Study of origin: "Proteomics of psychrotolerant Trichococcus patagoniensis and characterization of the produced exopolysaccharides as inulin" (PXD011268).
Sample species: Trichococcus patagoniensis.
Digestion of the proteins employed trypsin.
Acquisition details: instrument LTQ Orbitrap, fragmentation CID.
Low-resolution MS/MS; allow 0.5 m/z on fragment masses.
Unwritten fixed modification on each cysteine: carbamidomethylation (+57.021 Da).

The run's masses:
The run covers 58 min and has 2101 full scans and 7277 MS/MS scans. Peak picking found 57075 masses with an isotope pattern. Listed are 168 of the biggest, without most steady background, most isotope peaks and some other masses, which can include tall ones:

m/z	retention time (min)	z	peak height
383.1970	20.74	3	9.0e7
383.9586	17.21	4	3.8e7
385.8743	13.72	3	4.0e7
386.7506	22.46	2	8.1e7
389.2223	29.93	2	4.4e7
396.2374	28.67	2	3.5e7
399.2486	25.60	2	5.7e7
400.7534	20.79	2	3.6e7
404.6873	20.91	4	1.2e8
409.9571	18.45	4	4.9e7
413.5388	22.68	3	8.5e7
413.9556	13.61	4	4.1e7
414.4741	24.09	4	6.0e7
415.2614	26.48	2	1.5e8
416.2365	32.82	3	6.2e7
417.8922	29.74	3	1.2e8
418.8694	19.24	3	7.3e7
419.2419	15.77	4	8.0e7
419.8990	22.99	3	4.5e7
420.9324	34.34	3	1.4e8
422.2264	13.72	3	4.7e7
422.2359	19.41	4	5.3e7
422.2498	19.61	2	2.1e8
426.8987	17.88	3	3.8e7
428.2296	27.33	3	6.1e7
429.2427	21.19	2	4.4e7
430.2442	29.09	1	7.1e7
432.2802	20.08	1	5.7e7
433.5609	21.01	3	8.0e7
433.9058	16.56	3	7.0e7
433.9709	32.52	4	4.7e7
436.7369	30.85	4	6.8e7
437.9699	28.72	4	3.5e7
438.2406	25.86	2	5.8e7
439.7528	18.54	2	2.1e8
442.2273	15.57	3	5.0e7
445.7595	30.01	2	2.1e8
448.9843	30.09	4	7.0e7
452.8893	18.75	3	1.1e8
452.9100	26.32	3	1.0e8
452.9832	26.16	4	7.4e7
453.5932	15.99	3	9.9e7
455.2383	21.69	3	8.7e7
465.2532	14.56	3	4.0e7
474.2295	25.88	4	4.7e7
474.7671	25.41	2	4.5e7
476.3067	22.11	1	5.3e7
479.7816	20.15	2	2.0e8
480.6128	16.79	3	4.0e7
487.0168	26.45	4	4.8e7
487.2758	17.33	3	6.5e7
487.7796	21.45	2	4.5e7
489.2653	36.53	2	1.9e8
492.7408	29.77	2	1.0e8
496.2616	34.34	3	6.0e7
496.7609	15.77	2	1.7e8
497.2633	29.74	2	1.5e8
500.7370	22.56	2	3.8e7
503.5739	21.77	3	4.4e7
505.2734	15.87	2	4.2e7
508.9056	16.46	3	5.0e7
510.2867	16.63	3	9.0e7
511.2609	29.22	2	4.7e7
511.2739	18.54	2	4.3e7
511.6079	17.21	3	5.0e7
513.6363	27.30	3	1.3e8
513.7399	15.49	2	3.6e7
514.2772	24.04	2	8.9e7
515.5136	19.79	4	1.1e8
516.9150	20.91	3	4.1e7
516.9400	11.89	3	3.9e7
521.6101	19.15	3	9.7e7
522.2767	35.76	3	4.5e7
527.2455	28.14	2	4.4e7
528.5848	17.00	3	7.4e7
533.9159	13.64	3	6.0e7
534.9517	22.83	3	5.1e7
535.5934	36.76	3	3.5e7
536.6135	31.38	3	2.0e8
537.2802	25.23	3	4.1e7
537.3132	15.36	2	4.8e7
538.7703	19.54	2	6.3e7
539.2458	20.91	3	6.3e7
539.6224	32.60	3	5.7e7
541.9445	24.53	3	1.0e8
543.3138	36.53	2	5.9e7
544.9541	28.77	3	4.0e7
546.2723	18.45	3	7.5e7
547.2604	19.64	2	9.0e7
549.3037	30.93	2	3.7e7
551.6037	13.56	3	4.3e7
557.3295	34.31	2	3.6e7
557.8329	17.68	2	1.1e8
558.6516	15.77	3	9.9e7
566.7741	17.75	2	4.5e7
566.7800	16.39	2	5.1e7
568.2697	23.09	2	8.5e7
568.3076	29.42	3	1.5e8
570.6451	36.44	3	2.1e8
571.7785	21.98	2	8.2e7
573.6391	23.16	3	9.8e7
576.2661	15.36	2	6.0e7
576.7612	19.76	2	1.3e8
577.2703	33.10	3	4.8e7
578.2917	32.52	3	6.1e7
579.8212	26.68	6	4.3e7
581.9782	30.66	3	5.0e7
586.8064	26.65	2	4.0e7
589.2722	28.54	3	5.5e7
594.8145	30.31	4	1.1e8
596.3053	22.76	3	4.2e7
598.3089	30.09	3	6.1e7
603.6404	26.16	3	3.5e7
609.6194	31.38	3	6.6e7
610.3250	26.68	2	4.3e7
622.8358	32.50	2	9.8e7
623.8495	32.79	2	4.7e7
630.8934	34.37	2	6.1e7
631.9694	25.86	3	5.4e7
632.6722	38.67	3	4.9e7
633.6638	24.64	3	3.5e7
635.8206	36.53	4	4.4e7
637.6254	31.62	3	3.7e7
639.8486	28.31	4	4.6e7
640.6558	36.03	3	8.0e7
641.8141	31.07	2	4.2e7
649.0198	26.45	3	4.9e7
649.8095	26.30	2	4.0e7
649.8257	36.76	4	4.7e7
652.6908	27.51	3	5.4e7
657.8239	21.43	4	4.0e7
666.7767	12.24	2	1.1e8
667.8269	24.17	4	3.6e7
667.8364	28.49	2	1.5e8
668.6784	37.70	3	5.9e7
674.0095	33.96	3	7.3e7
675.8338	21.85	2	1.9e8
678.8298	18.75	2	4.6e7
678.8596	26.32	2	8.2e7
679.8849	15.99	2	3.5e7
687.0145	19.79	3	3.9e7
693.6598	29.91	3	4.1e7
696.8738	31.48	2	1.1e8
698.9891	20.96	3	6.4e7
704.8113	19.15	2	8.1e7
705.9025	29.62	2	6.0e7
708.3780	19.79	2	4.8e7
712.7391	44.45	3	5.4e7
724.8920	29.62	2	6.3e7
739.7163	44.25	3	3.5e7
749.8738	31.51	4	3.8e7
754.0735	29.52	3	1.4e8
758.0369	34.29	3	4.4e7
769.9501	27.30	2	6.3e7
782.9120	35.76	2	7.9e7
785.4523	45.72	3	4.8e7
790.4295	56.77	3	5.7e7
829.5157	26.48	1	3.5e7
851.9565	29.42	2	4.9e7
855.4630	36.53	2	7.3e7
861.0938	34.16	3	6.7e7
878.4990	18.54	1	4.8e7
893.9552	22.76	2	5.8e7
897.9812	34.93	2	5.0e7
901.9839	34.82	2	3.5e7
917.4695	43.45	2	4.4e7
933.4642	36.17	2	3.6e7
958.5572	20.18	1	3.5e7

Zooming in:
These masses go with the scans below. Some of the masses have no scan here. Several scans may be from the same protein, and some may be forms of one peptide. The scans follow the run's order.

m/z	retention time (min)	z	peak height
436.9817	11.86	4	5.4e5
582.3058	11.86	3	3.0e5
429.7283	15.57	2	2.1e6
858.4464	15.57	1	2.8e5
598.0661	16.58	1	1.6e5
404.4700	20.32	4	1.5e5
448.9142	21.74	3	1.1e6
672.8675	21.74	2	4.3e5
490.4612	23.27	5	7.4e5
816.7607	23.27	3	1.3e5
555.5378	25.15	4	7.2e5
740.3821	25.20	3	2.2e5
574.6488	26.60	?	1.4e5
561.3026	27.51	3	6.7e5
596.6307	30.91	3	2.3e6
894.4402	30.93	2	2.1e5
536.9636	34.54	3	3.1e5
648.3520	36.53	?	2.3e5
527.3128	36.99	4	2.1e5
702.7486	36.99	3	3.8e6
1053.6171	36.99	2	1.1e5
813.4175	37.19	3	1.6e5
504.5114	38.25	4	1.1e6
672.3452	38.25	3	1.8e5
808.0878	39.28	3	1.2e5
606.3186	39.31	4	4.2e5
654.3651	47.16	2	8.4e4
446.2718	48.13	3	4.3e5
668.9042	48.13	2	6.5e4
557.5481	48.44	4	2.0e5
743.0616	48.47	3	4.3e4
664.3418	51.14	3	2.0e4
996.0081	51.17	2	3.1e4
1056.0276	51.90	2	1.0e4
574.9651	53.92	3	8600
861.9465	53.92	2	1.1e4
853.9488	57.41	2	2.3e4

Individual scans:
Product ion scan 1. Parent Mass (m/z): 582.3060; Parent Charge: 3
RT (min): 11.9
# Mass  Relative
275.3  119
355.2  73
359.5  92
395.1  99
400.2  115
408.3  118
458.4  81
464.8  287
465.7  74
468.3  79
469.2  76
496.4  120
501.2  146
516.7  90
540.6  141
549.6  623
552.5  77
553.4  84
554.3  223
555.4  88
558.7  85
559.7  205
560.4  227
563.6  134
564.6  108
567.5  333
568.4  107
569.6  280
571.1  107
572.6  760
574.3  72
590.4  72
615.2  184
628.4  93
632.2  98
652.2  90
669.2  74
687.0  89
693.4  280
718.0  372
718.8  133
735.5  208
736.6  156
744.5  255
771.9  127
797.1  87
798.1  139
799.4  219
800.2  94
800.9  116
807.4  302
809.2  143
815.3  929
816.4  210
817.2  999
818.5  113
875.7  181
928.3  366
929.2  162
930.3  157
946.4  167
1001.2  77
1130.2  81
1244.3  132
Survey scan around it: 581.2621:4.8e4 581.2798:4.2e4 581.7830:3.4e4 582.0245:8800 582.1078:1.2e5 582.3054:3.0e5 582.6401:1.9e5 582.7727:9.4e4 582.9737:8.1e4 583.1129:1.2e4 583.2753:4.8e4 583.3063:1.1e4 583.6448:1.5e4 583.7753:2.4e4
First choice: SGSKTEQVIAENPEKK
Confidence in the match: 99%
Alternatives: nothing close
What each peak is: 275.3 is y2+ | 359.5 is b7++ | 400.2 is b8-H2O++ | 408.3 is y7++ | 464.8 is y8++ | 501.2 is y4+ or b10++ | 553.4 is y15+++ | 590.4 is b6+ | 615.2 is y5+ | 693.4 is y12++ | 718.0 is b7+ | 744.5 is y6+ | 800.9 is y14++ | 815.3 is y7+ | 816.4 is y7+ iso1 | 817.2 is b8+ | 928.3 is y8+ | 929.2 is y8+ iso1 | 1001.2 is b10+ | 1130.2 is b11+ | 1244.3 is b12+

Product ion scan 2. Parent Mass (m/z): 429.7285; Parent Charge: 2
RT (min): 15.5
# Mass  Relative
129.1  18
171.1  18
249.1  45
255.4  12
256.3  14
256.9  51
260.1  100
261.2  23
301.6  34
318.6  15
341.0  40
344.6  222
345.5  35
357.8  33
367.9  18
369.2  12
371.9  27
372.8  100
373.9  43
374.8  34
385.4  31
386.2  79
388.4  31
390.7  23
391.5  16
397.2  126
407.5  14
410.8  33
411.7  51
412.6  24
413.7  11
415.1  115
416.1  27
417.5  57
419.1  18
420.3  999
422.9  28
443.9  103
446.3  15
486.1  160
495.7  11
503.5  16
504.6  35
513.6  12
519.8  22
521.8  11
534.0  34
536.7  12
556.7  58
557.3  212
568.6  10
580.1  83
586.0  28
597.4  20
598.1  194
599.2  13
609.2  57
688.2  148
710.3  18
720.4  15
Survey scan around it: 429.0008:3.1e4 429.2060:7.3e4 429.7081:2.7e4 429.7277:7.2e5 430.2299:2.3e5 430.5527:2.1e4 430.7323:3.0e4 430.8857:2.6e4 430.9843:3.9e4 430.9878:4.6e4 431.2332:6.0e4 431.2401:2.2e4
First choice: GLMAAPNGK
Confidence in the match: 98%
Alternatives: nothing close
What each peak is: 344.6 is y7++ | 372.8 is b4+ | 397.2 is y4-H2O+ | 415.1 is y4+ | 420.3 is p-H2O++ | 486.1 is y5+ | 557.3 is y6+ | 688.2 is y7+

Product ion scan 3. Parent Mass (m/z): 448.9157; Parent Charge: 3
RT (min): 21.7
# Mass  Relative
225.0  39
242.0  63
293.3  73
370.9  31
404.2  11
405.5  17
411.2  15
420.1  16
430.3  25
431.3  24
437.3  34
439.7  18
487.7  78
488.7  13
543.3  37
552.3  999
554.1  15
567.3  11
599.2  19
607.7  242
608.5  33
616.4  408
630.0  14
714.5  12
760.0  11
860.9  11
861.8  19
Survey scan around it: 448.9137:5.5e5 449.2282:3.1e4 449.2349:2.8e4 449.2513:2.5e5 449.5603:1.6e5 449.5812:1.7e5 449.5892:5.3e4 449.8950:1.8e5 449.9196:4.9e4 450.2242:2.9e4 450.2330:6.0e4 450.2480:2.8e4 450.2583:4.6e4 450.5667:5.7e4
First choice: IQEIFEARNPK
Confidence in the match: 99%
Alternatives: nothing close
What each peak is: 225.0 is b2-NH3+ | 242.0 is b2+ | 293.3 is y5++ | 370.9 is b3+ | 487.7 is y8++ | 543.3 is y9-H2O++ | 552.3 is y9++ | 607.7 is y10-NH3++ or y10-H2O++ | 616.4 is y10++

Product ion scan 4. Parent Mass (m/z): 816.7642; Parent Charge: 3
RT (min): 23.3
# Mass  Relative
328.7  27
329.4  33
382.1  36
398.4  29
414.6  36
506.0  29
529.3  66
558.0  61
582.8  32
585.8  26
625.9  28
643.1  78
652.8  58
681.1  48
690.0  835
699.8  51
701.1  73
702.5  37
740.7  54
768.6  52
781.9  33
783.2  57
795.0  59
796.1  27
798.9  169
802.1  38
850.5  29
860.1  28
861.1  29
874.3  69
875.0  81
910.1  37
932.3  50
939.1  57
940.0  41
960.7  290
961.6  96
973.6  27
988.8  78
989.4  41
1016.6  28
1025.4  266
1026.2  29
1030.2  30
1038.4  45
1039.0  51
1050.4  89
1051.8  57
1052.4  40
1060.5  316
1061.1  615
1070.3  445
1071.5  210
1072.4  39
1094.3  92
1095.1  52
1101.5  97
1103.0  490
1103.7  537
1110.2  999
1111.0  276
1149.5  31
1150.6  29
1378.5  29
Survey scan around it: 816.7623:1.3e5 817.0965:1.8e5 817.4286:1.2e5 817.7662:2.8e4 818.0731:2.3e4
First choice: TKVAEGDIVHRGDPLTEGSIEPK
Confidence in the match: 99%
Alternatives: nothing close
What each peak is: 382.1 is b4-H2O+ | 529.3 is b5+ | 690.0 is b13++ | 699.8 is y13++ | 701.1 is b7+ | 795.0 is b15++ | 874.3 is y16++ | 910.1 is b17++ | 960.7 is y18++ | 1025.4 is y19++ | 1038.4 is b20++ | 1050.4 is b10+ | 1052.4 is y10-H2O+ | 1060.5 is y20++ | 1070.3 is y10+ | 1071.5 is y10+ iso1 | 1094.3 is b21-H2O++ or b21-NH3++ | 1101.5 is y21-NH3++ or y21-H2O++ | 1103.0 is b21++ | 1110.2 is y21++ | 1378.5 is b13+

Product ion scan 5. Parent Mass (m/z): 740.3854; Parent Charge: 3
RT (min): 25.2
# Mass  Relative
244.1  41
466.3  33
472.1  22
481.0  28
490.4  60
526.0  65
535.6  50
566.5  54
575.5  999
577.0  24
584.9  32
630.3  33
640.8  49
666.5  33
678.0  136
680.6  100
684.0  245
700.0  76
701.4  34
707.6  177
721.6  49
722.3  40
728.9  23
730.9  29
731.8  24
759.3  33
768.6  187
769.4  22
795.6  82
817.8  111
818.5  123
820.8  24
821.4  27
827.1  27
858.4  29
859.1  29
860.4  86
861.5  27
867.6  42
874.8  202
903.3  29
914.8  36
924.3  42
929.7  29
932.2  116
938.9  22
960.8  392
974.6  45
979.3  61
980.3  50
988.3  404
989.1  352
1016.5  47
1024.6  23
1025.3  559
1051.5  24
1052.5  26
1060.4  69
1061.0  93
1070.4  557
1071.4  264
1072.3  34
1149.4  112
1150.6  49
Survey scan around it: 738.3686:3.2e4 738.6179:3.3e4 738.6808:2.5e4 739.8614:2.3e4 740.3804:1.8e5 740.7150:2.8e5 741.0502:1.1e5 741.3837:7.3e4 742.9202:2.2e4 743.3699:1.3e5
Compared with scan 4, the neutral mass is about 229.14 Da lighter. The peaks in common include scan 4's y10+, y13++, y16++, y18++, y19++ and y20++. Moved by the same mass, divided by the ion's charge: scan 4's b7+ to 472.1 (b5+ here), b10+ to 821.4 (b8+ here), b13+ to 1149.4 (b11+ here), b13++ to 575.5 (b11++ here), b15++ to 680.6 (b13++ here).
First choice: VAEGDIVHRGDPLTEGSIEPK
Confidence in the match: 99%
Alternatives: nothing close
What each peak is: 244.1 is y2+ | 472.1 is b5+ | 575.5 is b11++ | 630.3 is y6+ | 680.6 is b13++ | 684.0 is y19+++ or b7+ | 700.0 is y13++ | 707.6 is y20+++ | 730.9 is b14++ | 768.6 is y14++ | 795.6 is b15++ | 817.8 is y15++ | 821.4 is b8+ | 860.4 is y8+ | 861.5 is y8+ iso1 | 874.8 is y16++ | 932.2 is y17++ | 960.8 is y18++ | 988.3 is b19++ | 1025.3 is y19++ | 1060.4 is y20++ | 1070.4 is y10+ | 1071.4 is y10+ iso1 | 1149.4 is b11+ | 1150.6 is b11+ iso1

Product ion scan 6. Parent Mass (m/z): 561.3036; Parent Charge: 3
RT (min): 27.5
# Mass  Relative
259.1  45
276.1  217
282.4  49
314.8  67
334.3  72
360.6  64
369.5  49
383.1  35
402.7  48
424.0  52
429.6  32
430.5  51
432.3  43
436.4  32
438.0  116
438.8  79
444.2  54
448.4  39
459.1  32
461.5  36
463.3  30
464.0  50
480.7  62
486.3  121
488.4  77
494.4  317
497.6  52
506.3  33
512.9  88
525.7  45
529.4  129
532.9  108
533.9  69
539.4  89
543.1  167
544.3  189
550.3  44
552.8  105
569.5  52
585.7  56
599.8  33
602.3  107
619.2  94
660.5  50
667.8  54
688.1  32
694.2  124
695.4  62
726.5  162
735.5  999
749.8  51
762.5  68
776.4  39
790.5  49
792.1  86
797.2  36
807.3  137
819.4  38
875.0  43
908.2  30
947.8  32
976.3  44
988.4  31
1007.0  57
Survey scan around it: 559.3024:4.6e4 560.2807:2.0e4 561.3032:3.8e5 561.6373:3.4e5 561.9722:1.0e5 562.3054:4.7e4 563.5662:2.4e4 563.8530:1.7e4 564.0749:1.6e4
First choice: VLAVHNQLITEDMAK
Confidence in the match: 99%
Alternatives: nothing close
What each peak is: 383.1 is b4+ | 486.3 is b9-NH3++ or b9-H2O++ | 494.4 is b9++ | 694.2 is y6+ | 695.4 is y6+ iso1 | 726.5 is y13-H2O++ | 735.5 is y13++ | 762.5 is b7+ | 792.1 is y14++ | 807.3 is y7+

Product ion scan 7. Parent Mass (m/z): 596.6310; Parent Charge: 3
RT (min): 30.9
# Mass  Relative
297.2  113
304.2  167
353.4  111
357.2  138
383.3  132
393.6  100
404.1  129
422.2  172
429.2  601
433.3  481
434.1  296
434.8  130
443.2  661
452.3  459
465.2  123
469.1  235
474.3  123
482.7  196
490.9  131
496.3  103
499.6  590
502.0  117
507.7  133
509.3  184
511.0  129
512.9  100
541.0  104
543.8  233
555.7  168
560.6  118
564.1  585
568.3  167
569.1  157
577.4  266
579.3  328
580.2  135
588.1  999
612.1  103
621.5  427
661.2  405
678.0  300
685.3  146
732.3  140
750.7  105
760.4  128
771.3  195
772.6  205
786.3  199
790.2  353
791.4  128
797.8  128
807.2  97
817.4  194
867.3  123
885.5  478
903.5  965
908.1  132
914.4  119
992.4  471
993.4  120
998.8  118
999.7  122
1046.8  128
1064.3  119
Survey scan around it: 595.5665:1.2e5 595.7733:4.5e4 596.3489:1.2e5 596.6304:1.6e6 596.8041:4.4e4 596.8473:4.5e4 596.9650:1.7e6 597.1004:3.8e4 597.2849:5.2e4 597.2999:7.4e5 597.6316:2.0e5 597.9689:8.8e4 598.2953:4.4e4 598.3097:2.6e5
First choice: SIREGNEVIEDLEER
Confidence in the match: 99%
Alternatives: nothing close
What each peak is: 304.2 is y2+ | 357.2 is b3+ | 433.3 is y3+ | 443.2 is b8++ | 452.3 is y7++ | 490.9 is b9-H2O++ | 499.6 is b9++ | 502.0 is y8++ | 564.1 is b10++ | 661.2 is y5+ | 786.3 is b7+ | 790.2 is y6+ | 885.5 is b8+ | 903.5 is y7+

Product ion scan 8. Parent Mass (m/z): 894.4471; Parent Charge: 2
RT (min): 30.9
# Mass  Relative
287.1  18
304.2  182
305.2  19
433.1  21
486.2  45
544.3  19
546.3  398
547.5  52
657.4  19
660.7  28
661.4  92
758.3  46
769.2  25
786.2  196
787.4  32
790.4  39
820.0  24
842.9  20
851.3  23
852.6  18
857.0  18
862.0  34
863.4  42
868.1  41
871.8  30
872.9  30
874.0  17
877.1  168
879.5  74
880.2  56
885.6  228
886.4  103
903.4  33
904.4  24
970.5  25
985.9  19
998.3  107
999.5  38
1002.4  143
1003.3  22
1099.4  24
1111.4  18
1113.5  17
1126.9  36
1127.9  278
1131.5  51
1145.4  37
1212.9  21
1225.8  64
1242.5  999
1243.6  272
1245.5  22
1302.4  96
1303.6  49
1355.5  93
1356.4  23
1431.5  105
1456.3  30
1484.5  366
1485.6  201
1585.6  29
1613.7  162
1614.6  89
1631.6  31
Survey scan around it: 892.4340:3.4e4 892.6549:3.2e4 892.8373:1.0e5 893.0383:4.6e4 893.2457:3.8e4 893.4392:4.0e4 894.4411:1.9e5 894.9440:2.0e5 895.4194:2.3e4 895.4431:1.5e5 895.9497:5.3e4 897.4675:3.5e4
Same neutral mass as scan 7, at another charge and at about the same time. Recurring here: that scan's b7+, y2+, y3+, y5+, y6+ and y7+.
First choice: SIREGNEVIEDLEER
Confidence in the match: 99%
Alternatives: nothing close
What each peak is: 287.1 is y2-NH3+ | 304.2 is y2+ | 433.1 is y3+ | 486.2 is b4+ | 546.3 is y4+ | 661.4 is y5+ | 758.3 is a7+ | 769.2 is b7-NH3+ | 786.2 is b7+ | 790.4 is y6+ | 885.6 is p-H2O++ | 903.4 is y7+ | 904.4 is y7+ iso1 | 970.5 is a9+ | 998.3 is b9+ | 999.5 is b9+ iso1 | 1002.4 is y8+ | 1003.3 is y8+ iso1 | 1113.5 is y9-H2O+ | 1131.5 is y9+ | 1242.5 is b11+ | 1243.6 is b11+ iso1 | 1245.5 is y10+ | 1302.4 is y11+ | 1303.6 is y11+ iso1 | 1355.5 is b12+ | 1356.4 is b12+ iso1 | 1431.5 is y12+ | 1484.5 is b13+ | 1485.6 is b13+ iso1 | 1613.7 is b14+ | 1614.6 is b14+ iso1

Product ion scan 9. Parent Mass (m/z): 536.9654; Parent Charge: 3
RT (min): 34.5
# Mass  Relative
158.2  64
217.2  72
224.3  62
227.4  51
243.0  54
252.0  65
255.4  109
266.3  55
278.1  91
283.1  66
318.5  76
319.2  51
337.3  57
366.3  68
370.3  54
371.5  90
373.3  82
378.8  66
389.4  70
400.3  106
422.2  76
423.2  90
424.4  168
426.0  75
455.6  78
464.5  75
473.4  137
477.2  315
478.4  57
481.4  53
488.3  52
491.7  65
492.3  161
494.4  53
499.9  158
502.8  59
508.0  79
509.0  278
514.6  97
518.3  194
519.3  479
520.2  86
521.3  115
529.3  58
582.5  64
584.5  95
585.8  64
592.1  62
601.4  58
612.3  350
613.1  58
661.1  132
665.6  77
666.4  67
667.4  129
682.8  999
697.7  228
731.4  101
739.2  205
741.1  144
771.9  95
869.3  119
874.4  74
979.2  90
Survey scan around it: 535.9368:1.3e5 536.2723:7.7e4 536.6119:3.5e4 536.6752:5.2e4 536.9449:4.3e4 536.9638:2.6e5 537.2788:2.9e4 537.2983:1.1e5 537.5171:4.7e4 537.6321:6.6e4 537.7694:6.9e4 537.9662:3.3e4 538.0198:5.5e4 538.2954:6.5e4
First choice: MLYTLNKELSQIR
Confidence in the match: 65%
Alternatives: another sequence or form (confidence 35%)
What each peak is: 217.2 is a2+ | 255.4 is b4++ | 373.3 is y6++ | 494.4 is y8++ | 601.4 is y10++ | 682.8 is y11++ | 739.2 is y12++

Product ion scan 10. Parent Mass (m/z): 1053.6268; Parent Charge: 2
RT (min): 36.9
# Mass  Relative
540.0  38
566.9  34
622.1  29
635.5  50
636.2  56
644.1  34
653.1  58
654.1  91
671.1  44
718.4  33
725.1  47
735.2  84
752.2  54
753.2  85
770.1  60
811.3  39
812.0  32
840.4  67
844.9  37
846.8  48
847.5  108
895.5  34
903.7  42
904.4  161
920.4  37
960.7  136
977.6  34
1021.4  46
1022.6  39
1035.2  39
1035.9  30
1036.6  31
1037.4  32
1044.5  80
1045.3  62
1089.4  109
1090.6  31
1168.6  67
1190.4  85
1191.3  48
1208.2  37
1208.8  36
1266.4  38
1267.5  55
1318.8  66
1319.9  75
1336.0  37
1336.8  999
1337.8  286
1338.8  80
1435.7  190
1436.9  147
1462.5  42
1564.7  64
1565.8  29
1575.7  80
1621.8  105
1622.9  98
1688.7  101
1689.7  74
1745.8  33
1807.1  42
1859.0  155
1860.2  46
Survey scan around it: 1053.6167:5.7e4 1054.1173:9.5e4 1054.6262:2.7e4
First choice: SVINAGEVPATARPVLLGITK
Confidence in the match: 99%
Alternatives: nothing close
What each peak is: 644.1 is y6+ | 653.1 is b7-H2O+ | 654.1 is b7-NH3+ | 671.1 is b7+ | 718.4 is y14++ | 752.2 is b8-H2O+ | 753.2 is b8-NH3+ | 770.1 is b8+ | 840.4 is y8+ | 847.5 is y17++ | 904.4 is y18++ | 920.4 is b10-H2O+ | 960.7 is y19++ | 1021.4 is b11-H2O+ | 1044.5 is p-H2O++ | 1168.6 is y11+ | 1266.4 is b13+ | 1318.8 is y13-H2O+ | 1336.8 is y13+ | 1337.8 is y13+ iso1 | 1435.7 is y14+ | 1462.5 is b15+ | 1564.7 is y15+ | 1565.8 is y15+ iso1 | 1575.7 is b16+ | 1621.8 is y16+ | 1622.9 is y16+ iso1 | 1688.7 is b17+ | 1689.7 is b17+ iso1 | 1745.8 is b18+ | 1859.0 is b19+ | 1860.2 is b19+ iso1

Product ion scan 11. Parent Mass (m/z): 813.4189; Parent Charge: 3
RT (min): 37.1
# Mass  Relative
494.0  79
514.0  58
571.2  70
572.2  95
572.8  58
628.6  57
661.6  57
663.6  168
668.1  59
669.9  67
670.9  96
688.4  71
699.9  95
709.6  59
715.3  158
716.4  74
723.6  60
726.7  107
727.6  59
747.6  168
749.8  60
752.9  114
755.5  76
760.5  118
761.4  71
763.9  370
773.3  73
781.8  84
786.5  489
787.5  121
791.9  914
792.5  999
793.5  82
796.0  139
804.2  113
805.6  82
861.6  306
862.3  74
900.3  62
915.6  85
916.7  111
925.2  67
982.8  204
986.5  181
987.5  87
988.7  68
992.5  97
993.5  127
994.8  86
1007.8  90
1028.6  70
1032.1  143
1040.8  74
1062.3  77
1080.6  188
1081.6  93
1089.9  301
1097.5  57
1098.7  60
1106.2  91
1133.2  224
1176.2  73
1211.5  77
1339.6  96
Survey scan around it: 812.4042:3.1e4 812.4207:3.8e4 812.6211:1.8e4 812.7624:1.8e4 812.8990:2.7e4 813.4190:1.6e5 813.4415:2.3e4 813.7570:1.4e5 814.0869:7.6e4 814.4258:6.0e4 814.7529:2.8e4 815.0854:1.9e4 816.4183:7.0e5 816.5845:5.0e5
First choice: M[Oxidation]IDVNKFESMQISLASPDKIR
Confidence in the match: 99%
Alternatives: nothing close
What each peak is: 571.2 is b5-H2O+ | 572.2 is b5-NH3+ | 723.6 is y13++ | 786.5 is y7+ | 787.5 is y7+ iso1 | 861.6 is y15++ | 916.7 is y16-H2O++ | 982.8 is y17++ | 986.5 is y9+ | 987.5 is y9+ iso1 | 993.5 is b8+ | 1032.1 is y18++ | 1080.6 is b9+ or y19-H2O++ | 1089.9 is y19++ | 1211.5 is b10+ | 1339.6 is b11+

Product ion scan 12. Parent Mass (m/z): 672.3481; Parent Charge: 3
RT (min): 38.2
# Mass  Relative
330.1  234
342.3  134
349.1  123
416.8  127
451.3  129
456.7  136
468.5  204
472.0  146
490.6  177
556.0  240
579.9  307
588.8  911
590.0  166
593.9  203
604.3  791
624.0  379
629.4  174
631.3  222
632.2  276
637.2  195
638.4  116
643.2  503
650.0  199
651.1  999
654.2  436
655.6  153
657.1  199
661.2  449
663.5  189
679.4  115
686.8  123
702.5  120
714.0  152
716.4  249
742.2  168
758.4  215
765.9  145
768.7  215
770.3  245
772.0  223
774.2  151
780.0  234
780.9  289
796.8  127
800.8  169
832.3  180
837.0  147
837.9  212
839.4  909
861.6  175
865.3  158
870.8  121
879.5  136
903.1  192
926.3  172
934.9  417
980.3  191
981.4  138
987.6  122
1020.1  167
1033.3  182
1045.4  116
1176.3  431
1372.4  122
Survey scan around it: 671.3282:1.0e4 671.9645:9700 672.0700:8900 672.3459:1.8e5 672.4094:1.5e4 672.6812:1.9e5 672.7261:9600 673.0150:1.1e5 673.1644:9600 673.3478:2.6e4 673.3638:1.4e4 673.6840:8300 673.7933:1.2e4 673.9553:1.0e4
First choice: M[Oxidation]GHIELAAPVTHVWYFK
Confidence in the match: 99%
Alternatives: nothing close
What each peak is: 349.1 is b6++ | 416.8 is y10+++ | 579.9 is y9-H2O++ | 588.8 is y9++ | 604.3 is y15+++ | 624.0 is y10++ or b16+++ | 637.2 is b12++ | 643.2 is y4+ | 686.8 is b13++ | 716.4 is y12++ | 742.2 is y5+ | 780.0 is b14++ | 780.9 is y13++ | 837.9 is y14++ | 839.4 is b8+ | 861.6 is b15++ | 879.5 is y6+ | 934.9 is b16++ or y16++ | 980.3 is y7+ | 981.4 is y7+ iso1 | 1176.3 is y9+

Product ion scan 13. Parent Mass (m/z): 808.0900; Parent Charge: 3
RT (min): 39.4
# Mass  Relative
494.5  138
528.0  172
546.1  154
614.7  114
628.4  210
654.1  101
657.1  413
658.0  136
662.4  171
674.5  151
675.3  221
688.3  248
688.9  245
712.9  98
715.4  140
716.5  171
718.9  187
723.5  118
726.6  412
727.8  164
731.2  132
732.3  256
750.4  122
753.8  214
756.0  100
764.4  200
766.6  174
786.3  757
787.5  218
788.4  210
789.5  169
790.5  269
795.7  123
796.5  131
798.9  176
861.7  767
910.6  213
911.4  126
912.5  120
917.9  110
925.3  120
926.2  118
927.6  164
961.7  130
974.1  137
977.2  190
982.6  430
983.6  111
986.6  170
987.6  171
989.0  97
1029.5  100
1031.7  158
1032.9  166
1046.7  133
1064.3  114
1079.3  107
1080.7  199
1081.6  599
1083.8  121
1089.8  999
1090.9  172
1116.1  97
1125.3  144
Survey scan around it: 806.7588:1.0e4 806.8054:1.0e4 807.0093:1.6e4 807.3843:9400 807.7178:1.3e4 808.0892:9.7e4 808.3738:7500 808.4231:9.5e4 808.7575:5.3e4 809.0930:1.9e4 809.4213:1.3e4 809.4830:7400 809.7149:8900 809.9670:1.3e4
Relative to scan 11, this peptide measures about 15.99 Da lighter. Recurring here: scan 11's y7+, y9+, y13++, y15++, y17++ and y19++.
First choice: MIDVNKFESMQISLASPDKIR
Confidence in the match: 99%
Alternatives: nothing close
What each peak is: 628.4 is y5+ | 662.4 is b11++ | 715.4 is y6+ | 718.9 is b12++ | 723.5 is y13++ | 726.6 is y19+++ | 786.3 is y7+ | 787.5 is y7+ iso1 | 861.7 is y15++ | 982.6 is y17++ | 986.6 is y9+ | 1064.3 is b9+ | 1089.8 is y19++

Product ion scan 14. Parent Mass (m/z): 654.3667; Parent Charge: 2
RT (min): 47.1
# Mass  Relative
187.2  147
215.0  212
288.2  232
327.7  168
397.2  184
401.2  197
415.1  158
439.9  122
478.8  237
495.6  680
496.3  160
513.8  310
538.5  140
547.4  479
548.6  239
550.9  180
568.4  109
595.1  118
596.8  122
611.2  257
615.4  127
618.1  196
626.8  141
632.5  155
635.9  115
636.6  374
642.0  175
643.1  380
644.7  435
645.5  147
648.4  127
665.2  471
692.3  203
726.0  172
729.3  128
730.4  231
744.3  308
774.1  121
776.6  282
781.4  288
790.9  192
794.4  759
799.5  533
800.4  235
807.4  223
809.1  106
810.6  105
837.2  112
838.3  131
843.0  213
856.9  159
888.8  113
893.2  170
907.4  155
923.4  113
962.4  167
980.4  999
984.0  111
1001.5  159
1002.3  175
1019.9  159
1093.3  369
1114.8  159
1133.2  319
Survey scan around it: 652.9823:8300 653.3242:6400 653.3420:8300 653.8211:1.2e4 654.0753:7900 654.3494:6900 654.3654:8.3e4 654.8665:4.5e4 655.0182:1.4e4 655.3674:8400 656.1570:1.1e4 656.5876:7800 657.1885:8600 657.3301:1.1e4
First choice: DVLSVETYLLR
Confidence in the match: 99%
Alternatives: nothing close
What each peak is: 187.2 is a2+ | 215.0 is b2+ | 288.2 is y2+ | 397.2 is b4-H2O+ | 401.2 is y3+ | 415.1 is b4+ | 547.4 is y9++ | 596.8 is y10++ | 643.1 is b6+ | 665.2 is y5+ | 744.3 is b7+ | 794.4 is y6+ | 893.2 is y7+ | 907.4 is b8+ | 980.4 is y8+ | 1002.3 is b9-H2O+ | 1093.3 is y9+ | 1133.2 is b10+

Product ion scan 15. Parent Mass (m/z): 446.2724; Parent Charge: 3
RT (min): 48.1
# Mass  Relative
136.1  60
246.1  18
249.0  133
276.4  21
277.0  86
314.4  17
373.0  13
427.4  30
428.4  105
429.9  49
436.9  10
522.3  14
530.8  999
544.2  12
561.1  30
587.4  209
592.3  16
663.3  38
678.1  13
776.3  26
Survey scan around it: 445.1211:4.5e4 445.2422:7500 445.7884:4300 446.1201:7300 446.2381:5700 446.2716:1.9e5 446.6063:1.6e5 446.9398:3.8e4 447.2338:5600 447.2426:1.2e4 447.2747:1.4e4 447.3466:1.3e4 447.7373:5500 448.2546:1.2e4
First choice: YLGNIIAAVFKK
Confidence in the match: 90%
Alternatives: nothing close
What each peak is: 249.0 is a2+ | 277.0 is b2+ | 530.8 is y10++ | 561.1 is b5+ | 587.4 is y11++ | 663.3 is y6+ | 776.3 is y7+

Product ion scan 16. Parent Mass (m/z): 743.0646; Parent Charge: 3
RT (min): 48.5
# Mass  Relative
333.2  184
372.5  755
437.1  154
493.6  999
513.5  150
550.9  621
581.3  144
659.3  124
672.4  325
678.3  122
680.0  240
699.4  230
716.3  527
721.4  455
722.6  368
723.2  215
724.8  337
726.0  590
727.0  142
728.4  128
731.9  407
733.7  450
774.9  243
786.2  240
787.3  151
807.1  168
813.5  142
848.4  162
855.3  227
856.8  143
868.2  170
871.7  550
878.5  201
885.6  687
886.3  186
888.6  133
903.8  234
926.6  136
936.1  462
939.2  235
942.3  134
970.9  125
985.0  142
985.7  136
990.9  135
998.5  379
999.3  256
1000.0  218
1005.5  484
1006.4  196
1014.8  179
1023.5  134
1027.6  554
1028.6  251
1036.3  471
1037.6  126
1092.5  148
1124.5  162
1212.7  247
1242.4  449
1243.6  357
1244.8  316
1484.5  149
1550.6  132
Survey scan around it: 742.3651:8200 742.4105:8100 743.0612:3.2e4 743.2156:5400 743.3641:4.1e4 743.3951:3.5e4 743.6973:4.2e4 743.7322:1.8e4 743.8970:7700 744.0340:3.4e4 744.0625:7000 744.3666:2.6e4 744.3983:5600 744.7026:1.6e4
Against scan 8, this peptide measures about 439.29 Da heavier. Shared peaks include that scan's b11+ and b13+. Moved by the same mass: scan 8's y4+ to 985.7 (y8+ here).
First choice: SIREGNEVIEDLEERLIGR
Confidence in the match: 99%
Alternatives: nothing close
What each peak is: 372.5 is y6++ | 550.9 is y9++ | 678.3 is b12++ | 721.4 is y12++ | 786.2 is b7+ or y13++ | 871.7 is y15++ | 885.6 is b15++ or b8+ | 936.1 is y16++ | 942.3 is b16++ | 985.7 is y8+ | 998.5 is b9+ or b17++ | 1242.4 is b11+ | 1484.5 is b13+

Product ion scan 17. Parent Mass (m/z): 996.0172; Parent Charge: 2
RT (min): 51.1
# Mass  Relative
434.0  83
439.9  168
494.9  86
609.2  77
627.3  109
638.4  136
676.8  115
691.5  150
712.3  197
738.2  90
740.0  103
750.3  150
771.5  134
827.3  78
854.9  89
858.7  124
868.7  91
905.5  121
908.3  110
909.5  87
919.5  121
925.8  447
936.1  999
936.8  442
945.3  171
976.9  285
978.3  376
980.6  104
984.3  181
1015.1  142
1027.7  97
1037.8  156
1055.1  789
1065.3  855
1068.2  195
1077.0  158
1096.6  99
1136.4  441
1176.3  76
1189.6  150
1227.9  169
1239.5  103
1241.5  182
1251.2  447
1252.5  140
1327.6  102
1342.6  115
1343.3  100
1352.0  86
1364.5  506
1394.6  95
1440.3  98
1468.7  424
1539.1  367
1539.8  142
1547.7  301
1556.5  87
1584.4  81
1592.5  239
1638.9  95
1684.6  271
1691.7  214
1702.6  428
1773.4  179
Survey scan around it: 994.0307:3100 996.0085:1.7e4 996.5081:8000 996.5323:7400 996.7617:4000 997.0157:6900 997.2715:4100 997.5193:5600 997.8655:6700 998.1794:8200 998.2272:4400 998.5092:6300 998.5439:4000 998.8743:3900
First choice: LWVDLLDAEGENIAYAAK
Confidence in the match: 99%
Alternatives: nothing close
What each peak is: 434.0 is y4-H2O+ | 609.2 is b5-H2O+ | 627.3 is b5+ | 712.3 is a6+ | 750.3 is y7+ | 827.3 is a7+ | 908.3 is b8-H2O+ | 936.1 is y9+ | 1055.1 is b9+ | 1065.3 is y10+ | 1136.4 is y11+ | 1241.5 is b11+ | 1251.2 is y12+ | 1364.5 is y13+ | 1468.7 is b13+ | 1539.8 is b14+ | 1592.5 is y15+ | 1684.6 is b15-H2O+ | 1691.7 is y16+ | 1702.6 is b15+

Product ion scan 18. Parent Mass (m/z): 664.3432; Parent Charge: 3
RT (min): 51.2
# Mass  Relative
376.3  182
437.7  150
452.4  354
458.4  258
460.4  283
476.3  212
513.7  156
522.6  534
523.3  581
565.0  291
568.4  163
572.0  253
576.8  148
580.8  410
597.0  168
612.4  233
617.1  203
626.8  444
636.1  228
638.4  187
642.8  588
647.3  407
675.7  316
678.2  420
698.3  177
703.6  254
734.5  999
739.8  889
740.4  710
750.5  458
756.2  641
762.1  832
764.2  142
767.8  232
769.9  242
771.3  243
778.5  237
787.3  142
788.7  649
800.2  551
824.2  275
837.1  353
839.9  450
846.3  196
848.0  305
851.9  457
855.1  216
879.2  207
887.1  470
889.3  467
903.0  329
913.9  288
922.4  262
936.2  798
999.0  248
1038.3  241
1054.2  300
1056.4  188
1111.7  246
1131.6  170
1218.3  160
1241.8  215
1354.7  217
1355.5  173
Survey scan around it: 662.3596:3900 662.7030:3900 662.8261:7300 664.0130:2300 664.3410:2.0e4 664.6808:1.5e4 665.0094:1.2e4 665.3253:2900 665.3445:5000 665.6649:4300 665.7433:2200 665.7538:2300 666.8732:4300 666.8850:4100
First choice: LWVDLLDAEGENIAYAAK
Confidence in the match: 99%
Alternatives: nothing close
What each peak is: 452.4 is y4+ | 523.3 is y5+ | 612.4 is b11-H2O++ | 678.2 is b12++ | 739.8 is y14++ | 740.4 is b6+ | 750.5 is y7+ | 846.3 is y16++ | 851.9 is b15++

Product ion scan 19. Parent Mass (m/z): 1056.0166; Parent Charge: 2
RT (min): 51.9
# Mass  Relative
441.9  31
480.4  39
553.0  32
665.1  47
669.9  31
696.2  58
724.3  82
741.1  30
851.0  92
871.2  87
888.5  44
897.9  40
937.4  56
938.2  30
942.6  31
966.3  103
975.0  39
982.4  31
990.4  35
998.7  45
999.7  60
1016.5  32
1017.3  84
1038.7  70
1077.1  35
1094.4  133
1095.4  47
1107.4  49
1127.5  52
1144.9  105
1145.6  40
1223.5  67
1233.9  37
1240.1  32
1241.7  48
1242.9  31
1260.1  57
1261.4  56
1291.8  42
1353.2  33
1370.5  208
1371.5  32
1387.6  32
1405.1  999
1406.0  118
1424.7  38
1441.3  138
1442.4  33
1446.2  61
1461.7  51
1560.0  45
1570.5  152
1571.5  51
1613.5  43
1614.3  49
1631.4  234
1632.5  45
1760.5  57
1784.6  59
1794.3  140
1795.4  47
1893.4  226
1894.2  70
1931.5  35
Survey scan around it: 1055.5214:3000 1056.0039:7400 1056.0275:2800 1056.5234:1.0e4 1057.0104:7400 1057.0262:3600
First choice: NLVDVEAFEQDWNAYVAK
Confidence in the match: 99%
Alternatives: nothing close
What each peak is: 441.9 is b4+ | 665.1 is y6+ | 724.3 is b7-NH3+ | 741.1 is b7+ | 851.0 is y7+ | 871.2 is b8-NH3+ | 966.3 is y8+ | 1017.3 is b9+ | 1094.4 is y9+ | 1095.4 is y9+ iso1 | 1127.5 is b10-H2O+ | 1223.5 is y10+ | 1370.5 is y11+ | 1371.5 is y11+ iso1 | 1441.3 is y12+ | 1442.4 is y12+ iso1 | 1570.5 is y13+ | 1571.5 is y13+ iso1 | 1613.5 is b14-H2O+ | 1631.4 is b14+ | 1632.5 is b14+ iso1 | 1784.6 is y15+ | 1893.4 is b16+ | 1894.2 is b16+ iso1

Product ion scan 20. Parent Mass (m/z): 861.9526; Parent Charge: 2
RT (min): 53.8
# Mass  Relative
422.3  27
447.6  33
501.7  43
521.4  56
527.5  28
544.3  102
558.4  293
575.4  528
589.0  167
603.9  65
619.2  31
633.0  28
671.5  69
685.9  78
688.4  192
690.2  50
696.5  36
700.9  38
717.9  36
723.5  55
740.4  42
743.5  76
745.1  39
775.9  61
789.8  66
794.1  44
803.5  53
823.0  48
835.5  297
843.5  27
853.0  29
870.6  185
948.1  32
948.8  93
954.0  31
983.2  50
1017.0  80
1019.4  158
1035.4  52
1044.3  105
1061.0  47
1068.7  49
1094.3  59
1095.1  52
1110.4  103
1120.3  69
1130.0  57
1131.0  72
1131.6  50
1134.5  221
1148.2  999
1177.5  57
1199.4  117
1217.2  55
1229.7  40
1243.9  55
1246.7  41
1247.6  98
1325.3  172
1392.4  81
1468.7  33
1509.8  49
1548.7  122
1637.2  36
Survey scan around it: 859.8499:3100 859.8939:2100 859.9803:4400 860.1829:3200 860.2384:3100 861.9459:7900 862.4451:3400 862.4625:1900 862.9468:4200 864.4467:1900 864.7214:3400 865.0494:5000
First choice: FNDVIDALM[Oxidation]IPFGVR
Confidence in the match: 99%
Alternatives: nothing close
What each peak is: 575.4 is y5+ | 589.0 is b5+ | 688.4 is y6+ | 835.5 is y7+ | 853.0 is p-H2O++ | 1019.4 is y9+ | 1035.4 is b9+ | 1134.5 is y10+ | 1148.2 is b10+ | 1229.7 is y11-H2O+ | 1247.6 is y11+ | 1392.4 is b12+ | 1548.7 is b14+

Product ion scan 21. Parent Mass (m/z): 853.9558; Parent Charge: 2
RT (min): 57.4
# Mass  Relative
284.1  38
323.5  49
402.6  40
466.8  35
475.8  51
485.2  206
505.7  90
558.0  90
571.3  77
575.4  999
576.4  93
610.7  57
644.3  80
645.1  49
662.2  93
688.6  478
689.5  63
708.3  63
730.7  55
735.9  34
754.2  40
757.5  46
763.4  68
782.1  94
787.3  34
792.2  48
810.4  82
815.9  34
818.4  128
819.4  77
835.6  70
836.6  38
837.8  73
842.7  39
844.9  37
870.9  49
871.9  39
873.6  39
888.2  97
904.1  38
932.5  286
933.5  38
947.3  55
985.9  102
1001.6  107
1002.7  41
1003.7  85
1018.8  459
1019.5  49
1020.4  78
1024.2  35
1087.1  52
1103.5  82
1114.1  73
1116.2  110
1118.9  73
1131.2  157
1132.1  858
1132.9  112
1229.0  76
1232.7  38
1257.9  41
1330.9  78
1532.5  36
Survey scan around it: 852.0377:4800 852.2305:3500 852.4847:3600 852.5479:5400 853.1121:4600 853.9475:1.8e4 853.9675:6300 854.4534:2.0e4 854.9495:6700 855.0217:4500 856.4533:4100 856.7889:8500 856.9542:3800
Against scan 20, this peptide measures about 15.99 Da lighter. The peaks in common include scan 20's y5+ and y6+. Shifted by that mass: that scan's b9+ to 1019.5, y9+ to 1003.7.
First choice: FNDVIDALMIPFGVR
Confidence in the match: 99%
Alternatives: nothing close
What each peak is: 466.8 is y8++ | 571.3 is b5-H2O+ | 575.4 is y5+ | 576.4 is y5+ iso1 | 688.6 is y6+ | 689.5 is y6+ iso1 | 757.5 is b7-H2O+ | 844.9 is p-H2O++ | 932.5 is y8+ | 933.5 is y8+ iso1 | 1001.6 is b9-H2O+ | 1002.7 is b9-H2O+ iso1 | 1003.7 is y9+ | 1019.5 is b9+ | 1330.9 is y12+

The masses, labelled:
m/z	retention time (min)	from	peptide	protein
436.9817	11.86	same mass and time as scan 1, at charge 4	SGSKTEQVIAENPEKK	6-phosphogluconate dehydrogenase, decarboxylating (A0A2T5ILF1)
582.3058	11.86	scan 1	SGSKTEQVIAENPEKK	6-phosphogluconate dehydrogenase, decarboxylating (A0A2T5ILF1)
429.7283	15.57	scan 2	GLMAAPNGK	rpoC
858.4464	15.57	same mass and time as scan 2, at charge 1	GLMAAPNGK	rpoC
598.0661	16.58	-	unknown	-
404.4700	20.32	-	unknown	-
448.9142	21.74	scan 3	IQEIFEARNPK	rpoC
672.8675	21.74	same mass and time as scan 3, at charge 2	IQEIFEARNPK	rpoC
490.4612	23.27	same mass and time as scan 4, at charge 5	TKVAEGDIVHRGDPLTEGSIEPK	rpoC
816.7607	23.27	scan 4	TKVAEGDIVHRGDPLTEGSIEPK	rpoC
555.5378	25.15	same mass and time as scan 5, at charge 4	VAEGDIVHRGDPLTEGSIEPK	rpoC
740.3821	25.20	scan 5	VAEGDIVHRGDPLTEGSIEPK	rpoC
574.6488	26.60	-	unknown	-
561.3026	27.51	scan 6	VLAVHNQLITEDMAK	rpoC
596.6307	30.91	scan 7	SIREGNEVIEDLEER	rpoC
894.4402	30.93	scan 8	SIREGNEVIEDLEER	rpoC
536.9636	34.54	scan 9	MLYTLNKELSQIR (uncertain)	Beta-galactosidase (A0A2T5IG11), if the peptide is right
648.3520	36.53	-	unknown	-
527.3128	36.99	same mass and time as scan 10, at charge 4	SVINAGEVPATARPVLLGITK	rpoC
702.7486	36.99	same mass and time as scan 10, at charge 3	SVINAGEVPATARPVLLGITK	rpoC
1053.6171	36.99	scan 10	SVINAGEVPATARPVLLGITK	rpoC
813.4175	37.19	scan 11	M[Oxidation]IDVNKFESMQISLASPDKIR	rpoC
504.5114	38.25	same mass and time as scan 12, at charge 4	M[Oxidation]GHIELAAPVTHVWYFK	rpoC
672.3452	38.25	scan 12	M[Oxidation]GHIELAAPVTHVWYFK	rpoC
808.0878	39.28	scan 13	MIDVNKFESMQISLASPDKIR	rpoC
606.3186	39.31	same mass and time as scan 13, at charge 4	MIDVNKFESMQISLASPDKIR	rpoC
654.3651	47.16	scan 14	DVLSVETYLLR	rpoC
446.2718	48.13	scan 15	YLGNIIAAVFKK	rpoC
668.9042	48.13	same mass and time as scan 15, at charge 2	YLGNIIAAVFKK	rpoC
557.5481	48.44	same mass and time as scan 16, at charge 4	SIREGNEVIEDLEERLIGR	rpoC
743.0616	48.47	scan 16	SIREGNEVIEDLEERLIGR	rpoC
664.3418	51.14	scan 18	LWVDLLDAEGENIAYAAK	Beta-galactosidase (A0A2T5IG11)
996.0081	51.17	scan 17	LWVDLLDAEGENIAYAAK	Beta-galactosidase (A0A2T5IG11)
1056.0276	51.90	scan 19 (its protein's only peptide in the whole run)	NLVDVEAFEQDWNAYVAK	Carbohydrate ABC transporter substrate-binding protein (CUT1 family) (A0A2T5IJY1) (rests on one peptide)
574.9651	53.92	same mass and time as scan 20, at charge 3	FNDVIDALM[Oxidation]IPFGVR	Beta-galactosidase (A0A2T5IG11)
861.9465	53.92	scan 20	FNDVIDALM[Oxidation]IPFGVR	Beta-galactosidase (A0A2T5IG11)
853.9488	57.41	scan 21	FNDVIDALMIPFGVR	Beta-galactosidase (A0A2T5IG11)

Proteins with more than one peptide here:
- Scans 2, 3, 4, 5, 6, 7, 8, 10, 11, 12, 13, 14, 15 and 16: 12 peptides of DNA-directed RNA polymerase subunit beta' (rpoC, A0A2T5IJC0). These scans cover residues 1-21, 92-108, 619-630, 749-757, 828-846, 860-874, 956-966, 1011-1033, 1040-1050 and 1106-1126 of its 1214 residues.
- Scans 17, 18, 20 and 21: 2 peptides of Beta-galactosidase (C8U37_11660, A0A2T5IG11). These scans cover residues 200-217 and 259-273 of its 768 residues. Scan 9 may belong here too.